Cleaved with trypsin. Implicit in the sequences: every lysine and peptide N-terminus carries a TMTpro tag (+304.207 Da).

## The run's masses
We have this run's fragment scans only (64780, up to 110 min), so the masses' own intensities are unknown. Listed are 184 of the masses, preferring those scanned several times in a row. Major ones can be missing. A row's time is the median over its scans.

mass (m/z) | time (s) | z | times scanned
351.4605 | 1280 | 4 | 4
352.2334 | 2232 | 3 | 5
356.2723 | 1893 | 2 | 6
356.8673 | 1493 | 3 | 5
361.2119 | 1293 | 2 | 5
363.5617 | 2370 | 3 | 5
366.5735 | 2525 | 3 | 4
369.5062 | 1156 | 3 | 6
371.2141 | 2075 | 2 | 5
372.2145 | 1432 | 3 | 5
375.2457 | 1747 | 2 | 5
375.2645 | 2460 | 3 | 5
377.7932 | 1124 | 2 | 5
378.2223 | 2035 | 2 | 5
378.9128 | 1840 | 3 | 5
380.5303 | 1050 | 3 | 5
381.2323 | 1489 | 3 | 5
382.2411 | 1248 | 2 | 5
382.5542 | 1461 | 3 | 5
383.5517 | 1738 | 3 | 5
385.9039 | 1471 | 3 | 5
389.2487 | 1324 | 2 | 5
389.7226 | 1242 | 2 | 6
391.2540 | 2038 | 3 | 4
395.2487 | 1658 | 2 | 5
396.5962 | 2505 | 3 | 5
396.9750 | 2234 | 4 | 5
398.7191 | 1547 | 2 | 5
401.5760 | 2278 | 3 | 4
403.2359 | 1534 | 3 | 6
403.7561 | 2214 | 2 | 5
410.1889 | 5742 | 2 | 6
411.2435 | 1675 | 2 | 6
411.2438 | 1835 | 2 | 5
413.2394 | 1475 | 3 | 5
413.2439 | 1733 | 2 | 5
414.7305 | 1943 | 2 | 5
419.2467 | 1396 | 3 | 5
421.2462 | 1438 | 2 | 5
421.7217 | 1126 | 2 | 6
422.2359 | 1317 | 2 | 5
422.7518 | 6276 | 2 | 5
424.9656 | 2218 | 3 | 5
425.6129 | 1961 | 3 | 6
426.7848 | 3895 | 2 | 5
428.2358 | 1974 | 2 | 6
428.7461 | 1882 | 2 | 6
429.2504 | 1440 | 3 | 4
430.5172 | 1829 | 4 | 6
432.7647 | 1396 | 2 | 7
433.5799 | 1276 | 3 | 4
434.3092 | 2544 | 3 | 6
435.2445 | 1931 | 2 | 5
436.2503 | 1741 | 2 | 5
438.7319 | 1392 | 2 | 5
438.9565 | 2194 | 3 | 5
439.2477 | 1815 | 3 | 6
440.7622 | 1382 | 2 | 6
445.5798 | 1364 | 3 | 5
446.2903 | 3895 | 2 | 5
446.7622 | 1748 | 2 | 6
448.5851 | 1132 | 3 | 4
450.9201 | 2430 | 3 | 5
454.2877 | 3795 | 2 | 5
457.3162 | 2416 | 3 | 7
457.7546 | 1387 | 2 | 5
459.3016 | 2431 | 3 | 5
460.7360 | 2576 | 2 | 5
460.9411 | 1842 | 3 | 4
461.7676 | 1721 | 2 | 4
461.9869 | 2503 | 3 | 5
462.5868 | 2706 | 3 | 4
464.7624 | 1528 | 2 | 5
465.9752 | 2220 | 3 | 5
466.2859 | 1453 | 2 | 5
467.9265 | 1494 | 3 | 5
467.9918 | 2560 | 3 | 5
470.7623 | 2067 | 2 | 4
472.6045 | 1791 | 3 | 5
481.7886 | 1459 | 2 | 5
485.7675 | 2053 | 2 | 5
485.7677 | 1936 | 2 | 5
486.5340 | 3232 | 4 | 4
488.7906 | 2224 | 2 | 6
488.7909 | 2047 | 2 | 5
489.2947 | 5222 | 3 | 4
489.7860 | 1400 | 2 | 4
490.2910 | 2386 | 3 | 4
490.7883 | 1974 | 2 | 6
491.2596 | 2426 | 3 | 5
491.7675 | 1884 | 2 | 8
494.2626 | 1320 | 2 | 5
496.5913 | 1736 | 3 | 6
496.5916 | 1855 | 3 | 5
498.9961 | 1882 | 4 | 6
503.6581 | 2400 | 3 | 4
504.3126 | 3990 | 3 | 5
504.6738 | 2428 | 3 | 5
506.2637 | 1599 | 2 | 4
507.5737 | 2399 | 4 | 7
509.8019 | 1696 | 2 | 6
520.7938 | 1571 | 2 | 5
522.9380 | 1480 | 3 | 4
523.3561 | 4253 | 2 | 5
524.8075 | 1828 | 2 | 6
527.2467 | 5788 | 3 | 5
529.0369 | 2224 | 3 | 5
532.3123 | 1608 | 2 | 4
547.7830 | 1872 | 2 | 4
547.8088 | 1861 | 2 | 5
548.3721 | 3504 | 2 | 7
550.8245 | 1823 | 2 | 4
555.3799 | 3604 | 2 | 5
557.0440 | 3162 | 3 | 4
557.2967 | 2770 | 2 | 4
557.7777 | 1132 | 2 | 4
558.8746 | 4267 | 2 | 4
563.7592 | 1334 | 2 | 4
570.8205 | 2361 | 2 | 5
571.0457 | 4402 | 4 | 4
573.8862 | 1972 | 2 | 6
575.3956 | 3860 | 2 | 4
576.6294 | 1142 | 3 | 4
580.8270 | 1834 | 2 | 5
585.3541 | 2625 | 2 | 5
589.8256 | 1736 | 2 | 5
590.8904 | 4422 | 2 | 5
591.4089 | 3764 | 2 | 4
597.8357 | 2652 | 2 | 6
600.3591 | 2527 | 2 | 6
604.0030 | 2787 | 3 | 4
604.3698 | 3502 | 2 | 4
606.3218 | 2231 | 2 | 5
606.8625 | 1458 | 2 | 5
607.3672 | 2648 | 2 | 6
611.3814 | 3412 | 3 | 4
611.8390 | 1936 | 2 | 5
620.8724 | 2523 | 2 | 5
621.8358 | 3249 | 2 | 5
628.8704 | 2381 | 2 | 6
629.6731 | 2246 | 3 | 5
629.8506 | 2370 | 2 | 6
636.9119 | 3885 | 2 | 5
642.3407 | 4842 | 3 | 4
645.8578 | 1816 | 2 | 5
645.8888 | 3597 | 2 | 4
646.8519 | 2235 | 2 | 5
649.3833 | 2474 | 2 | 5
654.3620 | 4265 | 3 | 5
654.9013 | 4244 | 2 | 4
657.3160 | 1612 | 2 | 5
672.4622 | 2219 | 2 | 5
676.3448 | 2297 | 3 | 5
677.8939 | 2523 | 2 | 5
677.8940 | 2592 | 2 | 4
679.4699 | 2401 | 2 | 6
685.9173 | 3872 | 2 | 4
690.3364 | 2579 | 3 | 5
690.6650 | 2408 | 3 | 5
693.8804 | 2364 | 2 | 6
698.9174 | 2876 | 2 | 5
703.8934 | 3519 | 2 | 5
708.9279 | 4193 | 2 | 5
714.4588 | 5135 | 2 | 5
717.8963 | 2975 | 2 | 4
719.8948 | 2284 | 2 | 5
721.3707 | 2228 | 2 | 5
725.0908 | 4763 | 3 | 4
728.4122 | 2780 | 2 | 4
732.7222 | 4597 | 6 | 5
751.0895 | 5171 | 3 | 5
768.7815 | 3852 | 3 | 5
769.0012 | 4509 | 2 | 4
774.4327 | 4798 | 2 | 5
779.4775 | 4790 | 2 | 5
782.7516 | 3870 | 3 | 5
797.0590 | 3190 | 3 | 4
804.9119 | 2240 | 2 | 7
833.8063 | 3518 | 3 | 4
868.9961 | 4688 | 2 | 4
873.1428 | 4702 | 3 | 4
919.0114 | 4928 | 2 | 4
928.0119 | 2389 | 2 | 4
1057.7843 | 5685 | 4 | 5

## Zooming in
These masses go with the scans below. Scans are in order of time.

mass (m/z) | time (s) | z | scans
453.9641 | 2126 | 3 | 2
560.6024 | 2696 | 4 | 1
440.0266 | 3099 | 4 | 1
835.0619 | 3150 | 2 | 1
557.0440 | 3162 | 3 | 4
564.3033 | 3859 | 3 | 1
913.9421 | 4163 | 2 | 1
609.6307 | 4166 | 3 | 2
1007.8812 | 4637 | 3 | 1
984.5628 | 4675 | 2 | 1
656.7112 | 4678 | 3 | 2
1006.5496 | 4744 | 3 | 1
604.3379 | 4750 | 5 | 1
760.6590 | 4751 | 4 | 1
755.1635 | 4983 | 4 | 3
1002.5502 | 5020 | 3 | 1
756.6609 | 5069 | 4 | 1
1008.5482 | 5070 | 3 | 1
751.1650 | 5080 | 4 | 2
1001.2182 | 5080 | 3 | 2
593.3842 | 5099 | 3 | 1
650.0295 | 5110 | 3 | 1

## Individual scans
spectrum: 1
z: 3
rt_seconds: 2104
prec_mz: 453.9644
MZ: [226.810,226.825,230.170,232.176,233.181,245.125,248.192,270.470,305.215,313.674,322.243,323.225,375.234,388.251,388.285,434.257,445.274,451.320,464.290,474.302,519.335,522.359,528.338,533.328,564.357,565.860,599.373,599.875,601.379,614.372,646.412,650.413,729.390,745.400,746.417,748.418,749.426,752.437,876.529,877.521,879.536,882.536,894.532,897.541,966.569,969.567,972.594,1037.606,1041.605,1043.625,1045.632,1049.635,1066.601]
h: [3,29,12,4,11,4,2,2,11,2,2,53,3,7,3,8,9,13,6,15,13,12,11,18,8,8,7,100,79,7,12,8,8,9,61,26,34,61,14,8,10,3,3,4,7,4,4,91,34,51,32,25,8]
First choice: unassigned

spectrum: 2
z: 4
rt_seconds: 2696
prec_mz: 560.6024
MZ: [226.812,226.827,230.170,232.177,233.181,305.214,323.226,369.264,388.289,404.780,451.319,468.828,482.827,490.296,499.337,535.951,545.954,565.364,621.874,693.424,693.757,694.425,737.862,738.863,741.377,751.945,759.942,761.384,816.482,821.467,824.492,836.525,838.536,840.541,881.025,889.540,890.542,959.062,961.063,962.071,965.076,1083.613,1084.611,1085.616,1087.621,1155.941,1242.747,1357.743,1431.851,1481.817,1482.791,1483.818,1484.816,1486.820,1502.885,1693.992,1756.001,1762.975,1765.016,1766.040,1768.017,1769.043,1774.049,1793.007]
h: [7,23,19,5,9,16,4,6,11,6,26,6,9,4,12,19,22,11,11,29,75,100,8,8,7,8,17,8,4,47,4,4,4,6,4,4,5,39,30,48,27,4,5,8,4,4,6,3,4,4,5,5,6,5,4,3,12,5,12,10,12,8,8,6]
First choice: KAGVYDKNK
Assignment confidence: 0.90
Also possible: none found
Peak annotations: 451.32 = y1; 305.21 = cleaved tag; 499.34 = y3++; 621.87 = b6++; 565.36 = y2; 482.83 = b4++; 751.95 = y8++; 404.78 = b2++; 1242.75 = b6; 369.26 = b1++; 1431.85 = y7; 1502.89 = y8

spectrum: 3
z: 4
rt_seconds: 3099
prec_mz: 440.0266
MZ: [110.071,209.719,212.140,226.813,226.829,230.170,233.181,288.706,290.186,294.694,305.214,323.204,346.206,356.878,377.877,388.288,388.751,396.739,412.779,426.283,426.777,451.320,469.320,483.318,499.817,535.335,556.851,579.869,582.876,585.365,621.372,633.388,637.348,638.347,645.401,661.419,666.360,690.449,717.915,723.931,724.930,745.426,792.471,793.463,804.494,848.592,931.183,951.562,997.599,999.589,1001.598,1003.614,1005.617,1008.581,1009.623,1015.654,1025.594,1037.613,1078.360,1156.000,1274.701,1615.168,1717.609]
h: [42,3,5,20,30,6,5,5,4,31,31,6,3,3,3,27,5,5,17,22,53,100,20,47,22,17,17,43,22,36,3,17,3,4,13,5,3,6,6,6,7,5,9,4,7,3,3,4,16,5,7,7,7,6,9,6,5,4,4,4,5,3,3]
First choice: DKIFGHK
Assignment confidence: 0.98
Also possible: none found
Peak annotations: 451.32 = y1; 426.78 = b2++; 483.32 = b3++; 110.07 = imm H; 585.37 = b5++; 294.69 = y2++; 305.21 = cleaved tag; 556.85 = b4++; 645.40 = y3; 792.47 = y4; 323.20 = y3++; 396.74 = y4++

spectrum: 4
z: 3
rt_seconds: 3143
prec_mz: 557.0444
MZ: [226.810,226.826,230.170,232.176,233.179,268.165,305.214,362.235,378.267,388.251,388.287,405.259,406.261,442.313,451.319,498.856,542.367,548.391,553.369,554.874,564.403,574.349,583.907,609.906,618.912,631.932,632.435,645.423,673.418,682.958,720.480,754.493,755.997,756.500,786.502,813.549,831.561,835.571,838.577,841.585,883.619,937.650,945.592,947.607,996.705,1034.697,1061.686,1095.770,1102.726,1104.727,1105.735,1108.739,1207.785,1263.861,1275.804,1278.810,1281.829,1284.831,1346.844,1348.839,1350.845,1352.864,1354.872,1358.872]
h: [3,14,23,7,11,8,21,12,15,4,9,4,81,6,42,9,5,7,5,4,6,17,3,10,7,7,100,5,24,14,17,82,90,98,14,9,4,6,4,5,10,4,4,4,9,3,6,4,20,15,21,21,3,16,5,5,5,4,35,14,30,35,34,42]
First choice: TPAVIKK
Assignment confidence: 0.99
Also possible: none found
Peak annotations: 632.44 = y6++; 406.26 = b1; 451.32 = y1; 673.42 = b4; 305.21 = cleaved tag; 574.35 = b3; 1263.86 = y6; 378.27 = a1; 786.50 = b5; 883.62 = y2; 609.91 = b6++; 996.71 = y3; 813.55 = int(PAVIK); 498.86 = y3++; 268.17 = int(PAV); 548.39 = y4++; 442.31 = y2++; 645.42 = a4; 1095.77 = y4; 583.91 = y5++

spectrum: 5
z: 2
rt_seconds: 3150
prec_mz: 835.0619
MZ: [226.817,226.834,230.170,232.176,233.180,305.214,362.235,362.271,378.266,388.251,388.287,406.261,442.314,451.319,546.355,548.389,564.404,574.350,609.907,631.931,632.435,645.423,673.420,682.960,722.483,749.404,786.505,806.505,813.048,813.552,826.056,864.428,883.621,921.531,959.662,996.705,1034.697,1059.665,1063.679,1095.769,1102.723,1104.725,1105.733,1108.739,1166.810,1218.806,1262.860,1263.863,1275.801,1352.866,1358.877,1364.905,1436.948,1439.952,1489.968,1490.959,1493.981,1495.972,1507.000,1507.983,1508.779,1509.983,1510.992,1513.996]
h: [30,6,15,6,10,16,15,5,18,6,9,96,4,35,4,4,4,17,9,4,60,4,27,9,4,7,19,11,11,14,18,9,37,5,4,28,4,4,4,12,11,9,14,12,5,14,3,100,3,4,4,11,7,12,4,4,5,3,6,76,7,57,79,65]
The same neutral mass as scan 4, in a different charge state and at about the same time. Recurring here: that scan's b6++, y1, y2, y3, y4, y4++, y6 and y6++.
First choice: TPAVIKK
Assignment confidence: 0.99
Also possible: none found
Peak annotations: 1263.86 = y6; 406.26 = b1; 632.44 = y6++; 883.62 = y2; 451.32 = y1; 996.71 = y3; 673.42 = b4; 786.51 = b5; 378.27 = a1; 826.06 = prec-H2O++; 574.35 = b3; 305.21 = cleaved tag; 1218.81 = b6; 813.55 = int(PAVIK); 1095.77 = y4; 609.91 = b6++; 1166.81 = y5; 548.39 = y4++; 645.42 = a4; 546.36 = a3

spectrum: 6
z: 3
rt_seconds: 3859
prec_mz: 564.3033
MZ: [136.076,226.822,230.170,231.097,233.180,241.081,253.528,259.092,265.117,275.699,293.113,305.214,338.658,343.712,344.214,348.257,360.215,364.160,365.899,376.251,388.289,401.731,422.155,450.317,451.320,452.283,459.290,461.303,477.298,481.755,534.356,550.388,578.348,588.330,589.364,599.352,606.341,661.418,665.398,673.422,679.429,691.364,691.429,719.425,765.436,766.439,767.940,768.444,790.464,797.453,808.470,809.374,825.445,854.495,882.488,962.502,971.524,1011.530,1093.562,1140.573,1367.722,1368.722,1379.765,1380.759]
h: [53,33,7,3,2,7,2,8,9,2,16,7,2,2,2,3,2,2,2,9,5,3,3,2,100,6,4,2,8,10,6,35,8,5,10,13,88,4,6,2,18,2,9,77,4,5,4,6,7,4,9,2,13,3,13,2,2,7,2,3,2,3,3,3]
First choice: FFPEHMM[Oxidation]K
Assignment confidence: 0.50
Also possible: FFPEHM[Oxidation]MK 0.50
Peak annotations for the first candidate: 451.32 = y1; 825.45 = b4; 599.35 = b2; 481.76 = b5++; 305.21 = cleaved tag; 452.28 = b1; 665.40 = y3-CH4SO; 534.36 = y2-CH4SO; 797.45 = a4; 364.16 = int(PEH); 962.50 = b5
Likely co-fragmented peptide: ATEIYEEVK, charge 3, m/z 563.99; its peaks: 477.30 = b2; 550.39 = y2; 606.34 = b3; 679.43 = y3; 719.43 = b4; 808.47 = y4; 882.49 = b5; 1011.53 = b6; 1140.57 = b7

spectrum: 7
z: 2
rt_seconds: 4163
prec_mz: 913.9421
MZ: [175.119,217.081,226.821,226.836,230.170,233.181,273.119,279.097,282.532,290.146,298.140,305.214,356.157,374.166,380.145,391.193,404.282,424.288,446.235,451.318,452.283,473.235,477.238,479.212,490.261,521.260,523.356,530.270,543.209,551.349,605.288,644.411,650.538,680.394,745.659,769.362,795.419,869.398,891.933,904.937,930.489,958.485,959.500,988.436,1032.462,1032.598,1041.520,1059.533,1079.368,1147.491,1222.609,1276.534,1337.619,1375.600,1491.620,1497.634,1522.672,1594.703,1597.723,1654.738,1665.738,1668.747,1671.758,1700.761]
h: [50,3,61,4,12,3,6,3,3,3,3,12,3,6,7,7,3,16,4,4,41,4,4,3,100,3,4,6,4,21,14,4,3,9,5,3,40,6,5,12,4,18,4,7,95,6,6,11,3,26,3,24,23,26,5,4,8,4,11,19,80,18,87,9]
First choice: FVEDYTYDVTDR
Assignment confidence: 0.99
Also possible: none found
Peak annotations: 490.26 = y4; 1032.46 = y8; 175.12 = y1; 452.28 = b1; 795.42 = b4; 1147.49 = y9; 1375.60 = y11; 1276.53 = y10; 1337.62 = b8; 551.35 = b2; 958.49 = b5; 424.29 = a1; 605.29 = y5; 904.94 = prec-H2O++; 305.21 = cleaved tag; 1059.53 = b6; 680.39 = b3; 380.15 = int(DYT); 391.19 = y3; 869.40 = y7; 273.12 = y2-NH3; 374.17 = y3-NH3; 1041.52 = b6-H2O; 523.36 = a2; 543.21 = int(DYTY); 930.49 = a5; 473.24 = y4-NH3; 290.15 = y2; 479.21 = int(TYDV); 217.08 = int(TD); 279.10 = int(DY)

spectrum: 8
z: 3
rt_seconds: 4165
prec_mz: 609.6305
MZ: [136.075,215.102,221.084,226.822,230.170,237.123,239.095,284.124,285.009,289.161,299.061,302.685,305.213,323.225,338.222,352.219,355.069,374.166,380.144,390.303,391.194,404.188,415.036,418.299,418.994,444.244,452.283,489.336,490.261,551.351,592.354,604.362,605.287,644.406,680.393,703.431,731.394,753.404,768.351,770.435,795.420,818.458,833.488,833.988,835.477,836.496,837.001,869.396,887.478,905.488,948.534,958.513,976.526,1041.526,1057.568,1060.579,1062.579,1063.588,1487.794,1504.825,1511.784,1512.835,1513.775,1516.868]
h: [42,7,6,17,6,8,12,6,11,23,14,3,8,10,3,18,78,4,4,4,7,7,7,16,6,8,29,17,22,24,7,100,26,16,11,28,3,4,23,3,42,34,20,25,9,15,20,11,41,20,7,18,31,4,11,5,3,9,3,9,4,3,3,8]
Same neutral mass as scan 7, in a different charge state and at about the same time. The peaks in common include that scan's b1, b2, b3, b4, y3, y4, y5 and y7.
First choice: FVEDYTYDVTDR
Assignment confidence: 0.99
Also possible: none found
Peak annotations: 136.08 = imm Y; 795.42 = b4; 452.28 = b1; 605.29 = y5; 551.35 = b2; 768.35 = y6; 490.26 = y4; 869.40 = y7; 680.39 = b3; 237.12 = y4-NH3++; 305.21 = cleaved tag; 391.19 = y3; 374.17 = y3-NH3; 380.14 = int(DYT); 1041.53 = b6-H2O

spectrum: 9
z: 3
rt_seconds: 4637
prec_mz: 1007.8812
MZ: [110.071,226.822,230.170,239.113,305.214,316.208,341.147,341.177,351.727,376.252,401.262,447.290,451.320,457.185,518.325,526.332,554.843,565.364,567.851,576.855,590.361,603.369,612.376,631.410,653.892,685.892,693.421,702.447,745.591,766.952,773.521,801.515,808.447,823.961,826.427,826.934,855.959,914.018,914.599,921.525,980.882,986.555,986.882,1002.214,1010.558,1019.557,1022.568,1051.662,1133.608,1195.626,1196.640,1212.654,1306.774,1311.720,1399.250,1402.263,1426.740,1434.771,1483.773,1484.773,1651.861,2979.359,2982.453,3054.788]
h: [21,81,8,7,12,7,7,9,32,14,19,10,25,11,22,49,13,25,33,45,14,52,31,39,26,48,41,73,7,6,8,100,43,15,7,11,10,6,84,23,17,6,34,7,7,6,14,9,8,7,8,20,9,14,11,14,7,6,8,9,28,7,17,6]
First choice: AAAIAVIHTAM[Oxidation]PAGDVW[Trp->Kynurenin]TIDQNK
Assignment confidence: 0.90
Also possible: none found
Peak annotations: 801.52 = b6; 914.60 = b7; 702.45 = b5; 603.37 = b10-H2O++; 526.33 = b8++; 685.89 = b11++; 576.86 = b9++; 808.45 = y4; 693.42 = y3; 631.41 = b4; 567.85 = b9-H2O++; 612.38 = b10++; 1651.86 = y12; 451.32 = y1; 565.36 = y2; 921.53 = y5; 518.33 = b3; 110.07 = imm H; 1212.65 = y7; 1311.72 = y8; 376.25 = b1; 305.21 = cleaved tag; 457.19 = int(HTAM[Oxidation]); 826.93 = y12++ M+1; 855.96 = b15++; 447.29 = b2; 1484.77 = y10 M+1; 1306.77 = b11-CH4SO; 1051.66 = b8; 1196.64 = y7-NH3 M+1; 1483.77 = y10; 773.52 = a6; 239.11 = int(HT); 1195.63 = y7-NH3; 1002.21 = prec-NH3+++; 826.43 = y12++; 1426.74 = y9; 341.15 = int(PAGD); 986.56 = prec-CH4SO+++

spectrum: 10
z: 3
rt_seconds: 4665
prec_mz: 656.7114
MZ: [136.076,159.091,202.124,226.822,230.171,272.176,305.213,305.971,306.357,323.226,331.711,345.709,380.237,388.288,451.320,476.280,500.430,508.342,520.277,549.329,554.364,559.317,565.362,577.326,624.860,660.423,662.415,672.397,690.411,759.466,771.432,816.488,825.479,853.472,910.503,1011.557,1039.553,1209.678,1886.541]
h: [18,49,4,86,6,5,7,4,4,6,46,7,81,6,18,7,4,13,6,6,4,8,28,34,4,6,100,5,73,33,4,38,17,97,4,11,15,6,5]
First choice: GNTLYWIGPPGGK
Assignment confidence: 0.99
Also possible: none found
Peak annotations: 662.42 = y4; 853.47 = b5; 380.24 = y5++; 690.41 = b4; 159.09 = imm W; 331.71 = y4++; 816.49 = y6; 577.33 = b3; 759.47 = y5; 565.36 = y3; 136.08 = imm Y; 451.32 = y1; 825.48 = a5; 1039.55 = b6; 508.34 = y2; 1011.56 = a6; 559.32 = b3-H2O; 476.28 = b2; 305.21 = cleaved tag; 549.33 = a3; 672.40 = b4-H2O

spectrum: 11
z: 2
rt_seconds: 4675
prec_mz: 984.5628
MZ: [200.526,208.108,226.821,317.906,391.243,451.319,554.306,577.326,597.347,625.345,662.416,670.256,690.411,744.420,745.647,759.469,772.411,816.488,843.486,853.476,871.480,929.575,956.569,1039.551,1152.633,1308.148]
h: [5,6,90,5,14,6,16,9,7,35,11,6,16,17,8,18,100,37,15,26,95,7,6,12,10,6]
Same neutral mass as scan 10, in a different charge state and at about the same time. Shared peaks include that scan's b3, b4, b5, b6, y1, y4, y5 and y6.
First choice: GNTLYWIGPPGGK
Assignment confidence: 0.99
Also possible: none found
Peak annotations: 816.49 = y6; 853.48 = b5; 759.47 = y5; 690.41 = b4; 1039.55 = b6; 662.42 = y4; 1152.63 = b7; 577.33 = b3; 929.58 = y7; 451.32 = y1

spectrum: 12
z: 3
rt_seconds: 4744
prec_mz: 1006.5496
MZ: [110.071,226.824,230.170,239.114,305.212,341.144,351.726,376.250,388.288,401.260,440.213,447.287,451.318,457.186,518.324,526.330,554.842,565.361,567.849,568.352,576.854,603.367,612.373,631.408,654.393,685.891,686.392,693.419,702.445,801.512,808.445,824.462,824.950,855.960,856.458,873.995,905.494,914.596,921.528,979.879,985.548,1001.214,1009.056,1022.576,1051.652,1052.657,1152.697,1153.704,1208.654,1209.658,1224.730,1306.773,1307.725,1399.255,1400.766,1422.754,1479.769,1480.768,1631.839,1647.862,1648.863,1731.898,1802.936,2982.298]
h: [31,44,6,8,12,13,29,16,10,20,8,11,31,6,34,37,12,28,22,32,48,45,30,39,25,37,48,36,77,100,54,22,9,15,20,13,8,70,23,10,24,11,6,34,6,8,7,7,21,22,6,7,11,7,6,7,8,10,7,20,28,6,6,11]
Against scan 9, the neutral mass is about 3.99 Da lighter. The peaks in common include that scan's b10++, b11++, b15++, y1, y2, y3, y4 and y5. Shifted by that mass: scan 9's y7 to 1208.65, y8 to 1307.73, y9 to 1422.75, y10 to 1479.77, y12 to 1647.86.
First choice: AAAIAVIHTAM[Oxidation]PAGDVWTIDQNK
Assignment confidence: 0.99
Also possible: none found
Peak annotations: 801.51 = b6; 702.45 = b5; 914.60 = b7; 808.45 = y4; 686.39 = b11++ M+1; 576.85 = b9++; 603.37 = b10-H2O++; 631.41 = b4; 685.89 = b11++; 526.33 = b8++; 693.42 = y3; 1022.58 = y6; 518.32 = b3; 451.32 = y1; 110.07 = imm H; 612.37 = b10++; 1648.86 = y12 M+1; 565.36 = y2; 921.53 = y5; 567.85 = b9-H2O++; 1209.66 = y7 M+1; 1208.65 = y7; 856.46 = b15++ M+1; 1647.86 = y12; 376.25 = b1; 855.96 = b15++; 341.14 = int(PAGD); 305.21 = cleaved tag; 1307.73 = y8; 447.29 = b2; 1480.77 = y10 M+1; 440.21 = int(PAGDV); 905.49 = b16++; 1479.77 = y10; 239.11 = int(HT); 1422.75 = y9; 1306.77 = b11-CH4SO; 1153.70 = b9 M+1; 1152.70 = b9; 1051.65 = b8; 457.19 = int(HTAM[Oxidation])

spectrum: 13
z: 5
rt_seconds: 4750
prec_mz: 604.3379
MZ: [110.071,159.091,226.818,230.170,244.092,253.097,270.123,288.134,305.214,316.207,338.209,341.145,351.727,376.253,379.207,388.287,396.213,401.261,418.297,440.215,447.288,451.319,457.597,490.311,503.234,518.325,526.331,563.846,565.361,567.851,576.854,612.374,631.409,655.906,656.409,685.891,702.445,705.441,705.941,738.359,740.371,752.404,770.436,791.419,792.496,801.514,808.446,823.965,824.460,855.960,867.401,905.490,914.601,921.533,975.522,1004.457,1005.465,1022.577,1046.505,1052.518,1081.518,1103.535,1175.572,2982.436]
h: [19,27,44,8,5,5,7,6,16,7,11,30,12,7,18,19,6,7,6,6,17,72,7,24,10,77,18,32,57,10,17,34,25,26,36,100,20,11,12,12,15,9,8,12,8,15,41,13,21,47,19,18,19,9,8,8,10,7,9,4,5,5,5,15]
The same neutral mass as scan 12, in a different charge state and at about the same time. Recurring here: that scan's b11++, b15++, b16++, y1, y2, y4, y5 and y6.
First choice: AAAIAVIHTAM[Oxidation]PAGDVWTIDQNK
Assignment confidence: 0.90
Also possible: none found
Peak annotations: 685.89 = b11++; 518.33 = b3; 451.32 = y1; 565.36 = y2; 855.96 = b15++; 808.45 = y4; 612.37 = b10++; 341.15 = int(PAGD); 159.09 = imm W; 631.41 = b4; 702.45 = b5; 914.60 = b7; 110.07 = imm H; 526.33 = b8++; 905.49 = b16++; 447.29 = b2; 576.85 = b9++; 305.21 = cleaved tag; 801.51 = b6; 791.42 = y4-NH3; 567.85 = b9-H2O++; 921.53 = y5; 270.12 = int(WT-H2O); 376.25 = b1; 1022.58 = y6; 288.13 = int(WT); 396.21 = y4-NH3++; 440.22 = int(PAGDV); 244.09 = int(DQ); 1052.52 = y16++

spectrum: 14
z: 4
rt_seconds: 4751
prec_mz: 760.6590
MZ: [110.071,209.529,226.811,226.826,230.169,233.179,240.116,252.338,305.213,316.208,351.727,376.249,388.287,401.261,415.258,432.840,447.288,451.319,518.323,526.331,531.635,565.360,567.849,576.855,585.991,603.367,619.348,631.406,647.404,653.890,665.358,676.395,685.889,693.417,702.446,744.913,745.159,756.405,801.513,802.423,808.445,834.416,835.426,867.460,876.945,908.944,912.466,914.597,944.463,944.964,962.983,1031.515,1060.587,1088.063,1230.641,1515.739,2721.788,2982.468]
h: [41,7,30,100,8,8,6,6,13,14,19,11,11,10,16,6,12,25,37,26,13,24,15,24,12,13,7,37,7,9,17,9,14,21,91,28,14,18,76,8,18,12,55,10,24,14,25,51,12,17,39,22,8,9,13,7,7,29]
Compared with scan 13, the neutral mass is about 21.95 Da heavier. Recurring here: scan 13's b5, b6, b7, b8++, b9++, b11++, y1 and y2.
First choice: AAAIAVIHTAM[Oxidation]PAGDVWTIDQNK with a sodium ion in place of a proton (+21.982 Da); the site is not settled
Assignment confidence: 0.90
Also possible: none found
Peak annotations: 702.45 = b5; 801.51 = b6; 835.43 = y12++; 914.60 = b7; 110.07 = imm H; 631.41 = b4; 518.32 = b3; 526.33 = b8++; 451.32 = y1; 912.47 = y14-CH4SO++; 876.95 = y13-CH4SO++; 576.86 = b9++; 565.36 = y2; 693.42 = y3; 756.41 = prec-NH3++++; 944.96 = y14++ M+1; 665.36 = y8++; 567.85 = b9-H2O++; 908.94 = y13++; 685.89 = b11++; 603.37 = b10-H2O++; 1230.64 = y7; 305.21 = cleaved tag; 447.29 = b2; 944.46 = y14++; 376.25 = b1; 676.40 = y3-NH3

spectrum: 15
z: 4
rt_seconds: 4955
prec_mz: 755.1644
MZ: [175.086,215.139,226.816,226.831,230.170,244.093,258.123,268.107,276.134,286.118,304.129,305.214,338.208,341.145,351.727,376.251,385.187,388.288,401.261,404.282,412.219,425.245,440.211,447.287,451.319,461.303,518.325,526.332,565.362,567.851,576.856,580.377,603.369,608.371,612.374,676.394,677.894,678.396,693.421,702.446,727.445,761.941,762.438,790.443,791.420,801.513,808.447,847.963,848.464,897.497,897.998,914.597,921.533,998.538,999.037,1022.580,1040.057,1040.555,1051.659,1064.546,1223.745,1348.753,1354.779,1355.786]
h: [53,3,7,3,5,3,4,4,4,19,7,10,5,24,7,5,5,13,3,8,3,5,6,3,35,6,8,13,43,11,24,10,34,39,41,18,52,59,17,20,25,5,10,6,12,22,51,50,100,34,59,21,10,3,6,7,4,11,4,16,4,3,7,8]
Same neutral mass as scan 12, at another charge, but 4 min later. A modification may sit on another residue here, which would move the fragments between the two sites. The peaks in common include that scan's b9++, b10++, y1, y2, y3, y4, y5 and y6.
First choice: AAAIAVIHTAMPAGDVW[Oxidation]TIDQNK
Assignment confidence: 0.99
Also possible: none found
Peak annotations: 848.46 = b15++ M+1; 898.00 = b16++ M+1; 678.40 = b11++ M+1; 677.89 = b11++; 808.45 = y4; 847.96 = b15++; 565.36 = y2; 612.37 = b10++; 451.32 = y1; 603.37 = b10-H2O++; 897.50 = b16++; 576.86 = b9++; 341.15 = int(PAGD); 801.51 = b6; 914.60 = b7; 702.45 = b5; 286.12 = int(W[Oxidation]T-H2O); 676.39 = y3-NH3; 693.42 = y3; 526.33 = b8++; 791.42 = y4-NH3; 567.85 = b9-H2O++; 305.21 = cleaved tag; 921.53 = y5; 518.33 = b3; 1355.79 = b11 M+1; 1354.78 = b11; 304.13 = int(W[Oxidation]T); 1022.58 = y6; 440.21 = int(PAGDV); 999.04 = b17++ M+1; 790.44 = b14++; 761.94 = b13++; 376.25 = b1; 1051.66 = b8; 1040.06 = b18-H2O++; 1223.75 = b10; 276.13 = int(W[Oxidation]T-CO); 447.29 = b2; 244.09 = int(DQ); 215.14 = int(TI); 998.54 = b17++

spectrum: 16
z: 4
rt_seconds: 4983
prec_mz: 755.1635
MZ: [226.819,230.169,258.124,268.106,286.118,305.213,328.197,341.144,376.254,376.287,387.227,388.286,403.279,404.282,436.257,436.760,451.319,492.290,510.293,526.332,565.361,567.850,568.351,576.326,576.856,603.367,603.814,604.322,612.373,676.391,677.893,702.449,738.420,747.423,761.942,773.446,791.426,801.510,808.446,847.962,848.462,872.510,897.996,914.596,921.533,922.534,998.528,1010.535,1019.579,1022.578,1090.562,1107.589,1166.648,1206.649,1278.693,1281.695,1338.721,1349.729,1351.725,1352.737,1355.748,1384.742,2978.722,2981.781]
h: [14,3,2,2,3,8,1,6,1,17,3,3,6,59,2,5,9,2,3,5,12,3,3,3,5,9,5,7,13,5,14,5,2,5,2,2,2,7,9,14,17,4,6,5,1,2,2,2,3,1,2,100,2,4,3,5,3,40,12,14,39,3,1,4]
Same neutral mass as scan 12, in a different charge state, but 4 min later. A modification may sit on another residue here, which would move the fragments between the two sites. Recurring here: that scan's b8++, b9++, b10++, y1, y2, y4, y5 and y6.
First choice: AAAIAVIHTAMPAGDVW[Oxidation]TIDQNK
Assignment confidence: 0.95
Also possible: none found
Peak annotations: 848.46 = b15++ M+1; 847.96 = b15++; 677.89 = b11++; 612.37 = b10++; 565.36 = y2; 451.32 = y1; 808.45 = y4; 603.37 = b10-H2O++; 305.21 = cleaved tag; 604.32 = y7-NH3++; 801.51 = b6; 341.14 = int(PAGD); 576.86 = b9++; 914.60 = b7; 702.45 = b5; 676.39 = y3-NH3; 526.33 = b8++; 1206.65 = y7-H2O; 568.35 = b9-H2O++ M+1; 567.85 = b9-H2O++; 791.43 = y4-NH3; 761.94 = b13++; 998.53 = b17++; 921.53 = y5; 376.25 = b1; 1022.58 = y6
Likely co-fragmented peptide: VPNSAVFFLGR, charge 2, m/z 755.94; its peaks: 492.29 = y4; 773.45 = b5; 872.51 = b6; 1010.54 = y9; 1019.58 = b7; 1107.59 = y10; 1166.65 = b8

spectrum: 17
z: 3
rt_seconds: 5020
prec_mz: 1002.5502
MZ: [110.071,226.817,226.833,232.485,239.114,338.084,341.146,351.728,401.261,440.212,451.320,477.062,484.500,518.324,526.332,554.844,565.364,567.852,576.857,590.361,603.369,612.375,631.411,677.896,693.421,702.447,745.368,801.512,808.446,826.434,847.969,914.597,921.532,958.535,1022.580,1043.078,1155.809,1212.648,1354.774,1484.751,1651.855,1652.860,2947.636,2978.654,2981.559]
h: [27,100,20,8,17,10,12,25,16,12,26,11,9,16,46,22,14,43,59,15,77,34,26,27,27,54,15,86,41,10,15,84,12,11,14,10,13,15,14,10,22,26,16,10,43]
Compared with scan 9, the neutral mass is about 15.99 Da lighter. Shared peaks include scan 9's y1, y2, y3, y4, y5, y7, y12 and y12++. Moved by the same mass, divided by the ion's charge: that scan's b11++ to 677.90, b15++ to 847.97.
First choice: AAAIAVIHTAMPAGDVW[Trp->Kynurenin]TIDQNK
Assignment confidence: 0.90
Also possible: none found
Peak annotations: 801.51 = b6; 914.60 = b7; 603.37 = b10-H2O++; 576.86 = b9++; 702.45 = b5; 526.33 = b8++; 567.85 = b9-H2O++; 808.45 = y4; 612.38 = b10++; 110.07 = imm H; 677.90 = b11++; 693.42 = y3; 631.41 = b4; 451.32 = y1; 1652.86 = y12 M+1; 1651.86 = y12; 239.11 = int(HT); 518.32 = b3; 1212.65 = y7; 847.97 = b15++; 1022.58 = y6; 565.36 = y2; 1354.77 = b11; 341.15 = int(PAGD); 440.21 = int(PAGDV); 921.53 = y5; 826.43 = y12++

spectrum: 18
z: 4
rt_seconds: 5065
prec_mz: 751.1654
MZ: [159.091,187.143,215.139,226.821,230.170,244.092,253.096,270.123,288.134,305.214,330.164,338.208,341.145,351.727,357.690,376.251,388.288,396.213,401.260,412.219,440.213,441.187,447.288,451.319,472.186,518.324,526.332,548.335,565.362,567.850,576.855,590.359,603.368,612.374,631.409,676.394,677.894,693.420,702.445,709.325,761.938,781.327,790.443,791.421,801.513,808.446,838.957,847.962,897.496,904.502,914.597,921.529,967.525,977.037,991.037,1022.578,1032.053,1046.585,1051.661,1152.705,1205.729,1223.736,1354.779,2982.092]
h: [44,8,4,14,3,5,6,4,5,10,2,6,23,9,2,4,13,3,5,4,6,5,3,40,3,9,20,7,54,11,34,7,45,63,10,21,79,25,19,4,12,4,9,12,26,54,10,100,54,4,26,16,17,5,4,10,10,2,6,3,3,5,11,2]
Relative to scan 17, the neutral mass is about 4.00 Da lighter. Recurring here: scan 17's b11++, b15++, y1, y2, y3, y4, y5 and y6.
First choice: AAAIAVIHTAMPAGDVWTIDQNK
Assignment confidence: 0.99
Also possible: none found
Peak annotations: 847.96 = b15++; 677.89 = b11++; 612.37 = b10++; 565.36 = y2; 808.45 = y4; 897.50 = b16++; 603.37 = b10-H2O++; 159.09 = imm W; 451.32 = y1; 576.86 = b9++; 801.51 = b6; 914.60 = b7; 693.42 = y3; 341.15 = int(PAGD); 676.39 = y3-NH3; 526.33 = b8++; 702.45 = b5; 921.53 = y5; 791.42 = y4-NH3; 761.94 = b13++; 1354.78 = b11; 567.85 = b9-H2O++; 631.41 = b4; 305.21 = cleaved tag; 1032.05 = b18-H2O++; 1022.58 = y6; 838.96 = b15-H2O++; 790.44 = b14++; 518.32 = b3; 187.14 = int(TI-CO); 548.34 = y2-NH3; 440.21 = int(PAGDV); 1051.66 = b8; 1223.74 = b10; 244.09 = int(DQ); 288.13 = int(WT); 441.19 = int(HTAM); 376.25 = b1; 270.12 = int(WT-H2O); 904.50 = y5-NH3; 215.14 = int(TI); 396.21 = y4-NH3++; 447.29 = b2; 1205.73 = b10-H2O; 1152.71 = b9; 330.16 = int(TID)

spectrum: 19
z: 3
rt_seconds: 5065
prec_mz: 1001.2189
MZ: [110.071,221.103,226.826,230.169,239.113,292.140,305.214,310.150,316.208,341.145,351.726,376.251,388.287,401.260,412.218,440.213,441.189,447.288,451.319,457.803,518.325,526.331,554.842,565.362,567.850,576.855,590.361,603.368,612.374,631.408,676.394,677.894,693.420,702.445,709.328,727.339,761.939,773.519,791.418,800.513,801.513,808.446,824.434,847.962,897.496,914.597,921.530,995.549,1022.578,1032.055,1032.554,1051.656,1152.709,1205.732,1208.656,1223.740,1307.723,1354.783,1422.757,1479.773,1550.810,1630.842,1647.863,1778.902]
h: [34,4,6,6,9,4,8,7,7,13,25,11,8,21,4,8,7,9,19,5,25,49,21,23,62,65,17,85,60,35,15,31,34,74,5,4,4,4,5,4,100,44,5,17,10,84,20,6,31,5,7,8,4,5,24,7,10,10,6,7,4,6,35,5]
Same neutral mass as scan 18, at another charge and at about the same time. Shared peaks include scan 18's b15++, b16++, y1, y2, y3, y4, y5 and y6.
First choice: AAAIAVIHTAMPAGDVWTIDQNK
Assignment confidence: 0.99
Also possible: none found
Peak annotations: 801.51 = b6; 603.37 = b10-H2O++; 914.60 = b7; 702.45 = b5; 576.86 = b9++; 567.85 = b9-H2O++; 612.37 = b10++; 526.33 = b8++; 808.45 = y4; 1647.86 = y12; 631.41 = b4; 693.42 = y3; 110.07 = imm H; 1022.58 = y6; 677.89 = b11++; 518.33 = b3; 1208.66 = y7; 565.36 = y2; 921.53 = y5; 451.32 = y1; 847.96 = b15++; 676.39 = y3-NH3; 341.15 = int(PAGD); 376.25 = b1; 1307.72 = y8; 1354.78 = b11; 897.50 = b16++; 447.29 = b2; 239.11 = int(HT); 305.21 = cleaved tag; 1051.66 = b8; 440.21 = int(PAGDV); 1479.77 = y10; 1032.55 = b18-H2O++ M+1; 1223.74 = b10; 441.19 = int(HTAM); 310.15 = int(HTA); 1630.84 = y12-NH3; 995.55 = prec-NH3+++; 1422.76 = y9; 1205.73 = b10-H2O; 1778.90 = y13; 1032.06 = b18-H2O++; 791.42 = y4-NH3; 824.43 = y12++; 1152.71 = b9; 221.10 = int(HT-H2O); 773.52 = a6; 1550.81 = y11; 761.94 = b13++; 292.14 = int(HTA-H2O)

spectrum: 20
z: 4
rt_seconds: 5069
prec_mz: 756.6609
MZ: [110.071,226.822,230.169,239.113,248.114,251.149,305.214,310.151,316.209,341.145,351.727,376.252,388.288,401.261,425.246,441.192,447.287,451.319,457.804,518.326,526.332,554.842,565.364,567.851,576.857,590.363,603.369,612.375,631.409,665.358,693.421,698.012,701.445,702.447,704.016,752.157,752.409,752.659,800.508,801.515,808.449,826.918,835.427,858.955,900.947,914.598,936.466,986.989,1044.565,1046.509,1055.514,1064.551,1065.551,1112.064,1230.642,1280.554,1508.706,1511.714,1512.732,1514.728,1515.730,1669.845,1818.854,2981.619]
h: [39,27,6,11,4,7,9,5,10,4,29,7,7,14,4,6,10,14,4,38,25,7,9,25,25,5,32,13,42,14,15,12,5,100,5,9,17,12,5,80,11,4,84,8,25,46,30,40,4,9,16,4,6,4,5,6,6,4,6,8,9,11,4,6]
Relative to scan 14, the neutral mass is about 15.99 Da lighter. Shared peaks include that scan's b8++, b9++, y1, y2, y3, y7, y8++ and y12++. Moved by the same mass, divided by the ion's charge: that scan's y13++ to 900.95, y14++ to 936.47.
First choice: AAAIAVIHTAMPAGDVWTIDQNK plus a sodium ion in place of a proton (+21.982 Da), site not determined
Assignment confidence: 0.90
Also possible: none found
Peak annotations: 702.45 = b5; 835.43 = y12++; 801.52 = b6; 914.60 = b7; 631.41 = b4; 986.99 = y15++; 110.07 = imm H; 518.33 = b3; 603.37 = b10-H2O++; 936.47 = y14++; 576.86 = b9++; 567.85 = b9-H2O++; 900.95 = y13++; 526.33 = b8++; 752.41 = prec-NH3++++; 1055.51 = y16++; 693.42 = y3; 451.32 = y1; 665.36 = y8++; 612.38 = b10++; 752.66 = prec-NH3++++ M+1; 239.11 = int(HT); 1669.85 = y12; 447.29 = b2; 305.21 = cleaved tag; 752.16 = prec-H2O++++; 565.36 = y2; 1046.51 = y16-H2O++; 251.15 = int(IH); 376.25 = b1; 441.19 = int(HTAM); 310.15 = int(HTA); 704.02 = y16+++; 1230.64 = y7; 341.15 = int(PAGD); 826.92 = y12-NH3++; 1044.57 = y6; 1112.06 = y17++

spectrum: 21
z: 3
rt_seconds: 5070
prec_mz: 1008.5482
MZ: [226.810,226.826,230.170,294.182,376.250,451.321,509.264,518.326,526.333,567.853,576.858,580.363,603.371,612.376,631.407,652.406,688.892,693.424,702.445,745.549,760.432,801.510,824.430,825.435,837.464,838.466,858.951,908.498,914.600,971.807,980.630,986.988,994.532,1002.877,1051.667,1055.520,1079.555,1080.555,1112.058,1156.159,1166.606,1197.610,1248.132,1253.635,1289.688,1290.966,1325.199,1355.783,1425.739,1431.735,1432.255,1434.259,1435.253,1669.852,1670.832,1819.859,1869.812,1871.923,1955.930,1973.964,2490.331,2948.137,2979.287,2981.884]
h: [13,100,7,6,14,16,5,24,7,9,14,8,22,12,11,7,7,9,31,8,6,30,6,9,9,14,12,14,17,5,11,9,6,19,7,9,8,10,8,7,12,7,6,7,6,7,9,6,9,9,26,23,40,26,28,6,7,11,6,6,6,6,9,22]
The same neutral mass as scan 20, in a different charge state and at about the same time. A modification may sit on another residue here, which would move the fragments between the two sites. The peaks in common include that scan's b9++, b10++, y1, y3, y12, y15++, y16++ and y17++.
First choice: AAAIAVIHTAMPAGDVWTIDQNK with a sodium ion in place of a proton (+21.982 Da); the site is not settled
Assignment confidence: 0.90
Also possible: none found
Peak annotations: 702.45 = b5; 801.51 = b6; 1669.85 = y12; 518.33 = b3; 603.37 = b10-H2O++; 1002.88 = prec-NH3+++; 914.60 = b7; 451.32 = y1; 908.50 = b16++; 576.86 = b9++; 376.25 = b1; 612.38 = b10++; 858.95 = b15++; 631.41 = b4; 1871.92 = y14; 567.85 = b9-H2O++; 1055.52 = y16++; 986.99 = y15++; 693.42 = y3; 1112.06 = y17++; 1253.64 = y20++; 526.33 = b8++; 1051.67 = b8; 1955.93 = y15-NH3

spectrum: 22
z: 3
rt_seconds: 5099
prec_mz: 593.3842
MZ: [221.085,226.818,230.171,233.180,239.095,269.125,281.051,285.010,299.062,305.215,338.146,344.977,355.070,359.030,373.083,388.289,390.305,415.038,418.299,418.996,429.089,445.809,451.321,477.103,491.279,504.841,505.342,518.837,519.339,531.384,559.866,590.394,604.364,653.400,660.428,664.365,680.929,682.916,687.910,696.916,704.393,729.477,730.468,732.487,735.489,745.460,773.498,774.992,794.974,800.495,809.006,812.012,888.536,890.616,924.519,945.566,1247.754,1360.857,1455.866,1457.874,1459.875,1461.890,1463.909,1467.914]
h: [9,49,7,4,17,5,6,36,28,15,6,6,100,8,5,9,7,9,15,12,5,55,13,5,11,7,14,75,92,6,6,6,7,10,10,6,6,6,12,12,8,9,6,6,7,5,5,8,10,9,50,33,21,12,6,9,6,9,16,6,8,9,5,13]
First choice: ILELDGLLKR
Assignment confidence: 0.99
Also possible: none found
Peak annotations: 445.81 = y5++; 888.54 = b5; 305.22 = cleaved tag; 418.30 = b1; 890.62 = y5; 660.43 = b3; 1360.86 = y9; 945.57 = b6; 390.31 = a1; 680.93 = y9++; 531.38 = b2; 590.39 = y2-NH3; 1247.75 = y8; 559.87 = y7++; 773.50 = b4

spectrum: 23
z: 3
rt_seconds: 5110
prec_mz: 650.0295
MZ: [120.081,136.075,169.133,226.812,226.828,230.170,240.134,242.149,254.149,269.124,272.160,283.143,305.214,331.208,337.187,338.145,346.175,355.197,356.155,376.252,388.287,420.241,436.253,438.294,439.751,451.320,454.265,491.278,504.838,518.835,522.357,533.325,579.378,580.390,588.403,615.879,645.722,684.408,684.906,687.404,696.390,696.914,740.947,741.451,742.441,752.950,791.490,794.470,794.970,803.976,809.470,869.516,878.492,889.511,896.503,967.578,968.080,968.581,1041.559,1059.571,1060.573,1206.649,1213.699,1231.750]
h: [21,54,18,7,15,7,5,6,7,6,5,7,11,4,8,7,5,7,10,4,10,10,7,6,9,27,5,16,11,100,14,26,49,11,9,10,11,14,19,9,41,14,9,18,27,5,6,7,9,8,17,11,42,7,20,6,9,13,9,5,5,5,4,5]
First choice: DIYLSYFYGAK
Assignment confidence: 0.99
Also possible: none found
Peak annotations: 136.08 = imm Y; 579.38 = y3; 878.49 = b5-H2O; 696.39 = b3; 451.32 = y1; 742.44 = y4; 533.33 = b2; 120.08 = imm F; 896.50 = b5; 809.47 = b4; 522.36 = y2; 305.21 = cleaved tag; 420.24 = b1; 1041.56 = b6-H2O; 889.51 = y5; 1060.57 = b6 M+1; 1059.57 = b6

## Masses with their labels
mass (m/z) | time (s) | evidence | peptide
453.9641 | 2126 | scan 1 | unlabelled
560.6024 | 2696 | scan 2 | KAGVYDKNK
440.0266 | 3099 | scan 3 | DKIFGHK
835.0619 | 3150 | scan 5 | TPAVIKK
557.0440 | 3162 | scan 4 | TPAVIKK
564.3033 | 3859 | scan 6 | FFPEHMM[Oxidation]K (site uncertain)
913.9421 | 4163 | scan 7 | FVEDYTYDVTDR
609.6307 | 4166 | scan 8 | FVEDYTYDVTDR
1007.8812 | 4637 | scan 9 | AAAIAVIHTAM[Oxidation]PAGDVW[Trp->Kynurenin]TIDQNK
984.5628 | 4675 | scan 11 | GNTLYWIGPPGGK
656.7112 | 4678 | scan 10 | GNTLYWIGPPGGK
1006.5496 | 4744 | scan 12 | AAAIAVIHTAM[Oxidation]PAGDVWTIDQNK
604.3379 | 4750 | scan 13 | AAAIAVIHTAM[Oxidation]PAGDVWTIDQNK
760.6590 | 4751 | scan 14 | AAAIAVIHTAM[Oxidation]PAGDVWTIDQNK and a sodium ion in place of a proton (+21.982 Da), position not fixed by the fragments
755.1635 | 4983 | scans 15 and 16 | AAAIAVIHTAMPAGDVW[Oxidation]TIDQNK
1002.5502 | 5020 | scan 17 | AAAIAVIHTAMPAGDVW[Trp->Kynurenin]TIDQNK
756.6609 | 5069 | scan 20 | AAAIAVIHTAMPAGDVWTIDQNK with a sodium ion in place of a proton (+21.982 Da); the site is not settled
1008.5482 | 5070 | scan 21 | AAAIAVIHTAMPAGDVWTIDQNK and a sodium ion in place of a proton (+21.982 Da), position not fixed by the fragments
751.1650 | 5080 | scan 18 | AAAIAVIHTAMPAGDVWTIDQNK
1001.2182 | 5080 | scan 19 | AAAIAVIHTAMPAGDVWTIDQNK
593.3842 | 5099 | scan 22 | ILELDGLLKR
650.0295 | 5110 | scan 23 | DIYLSYFYGAK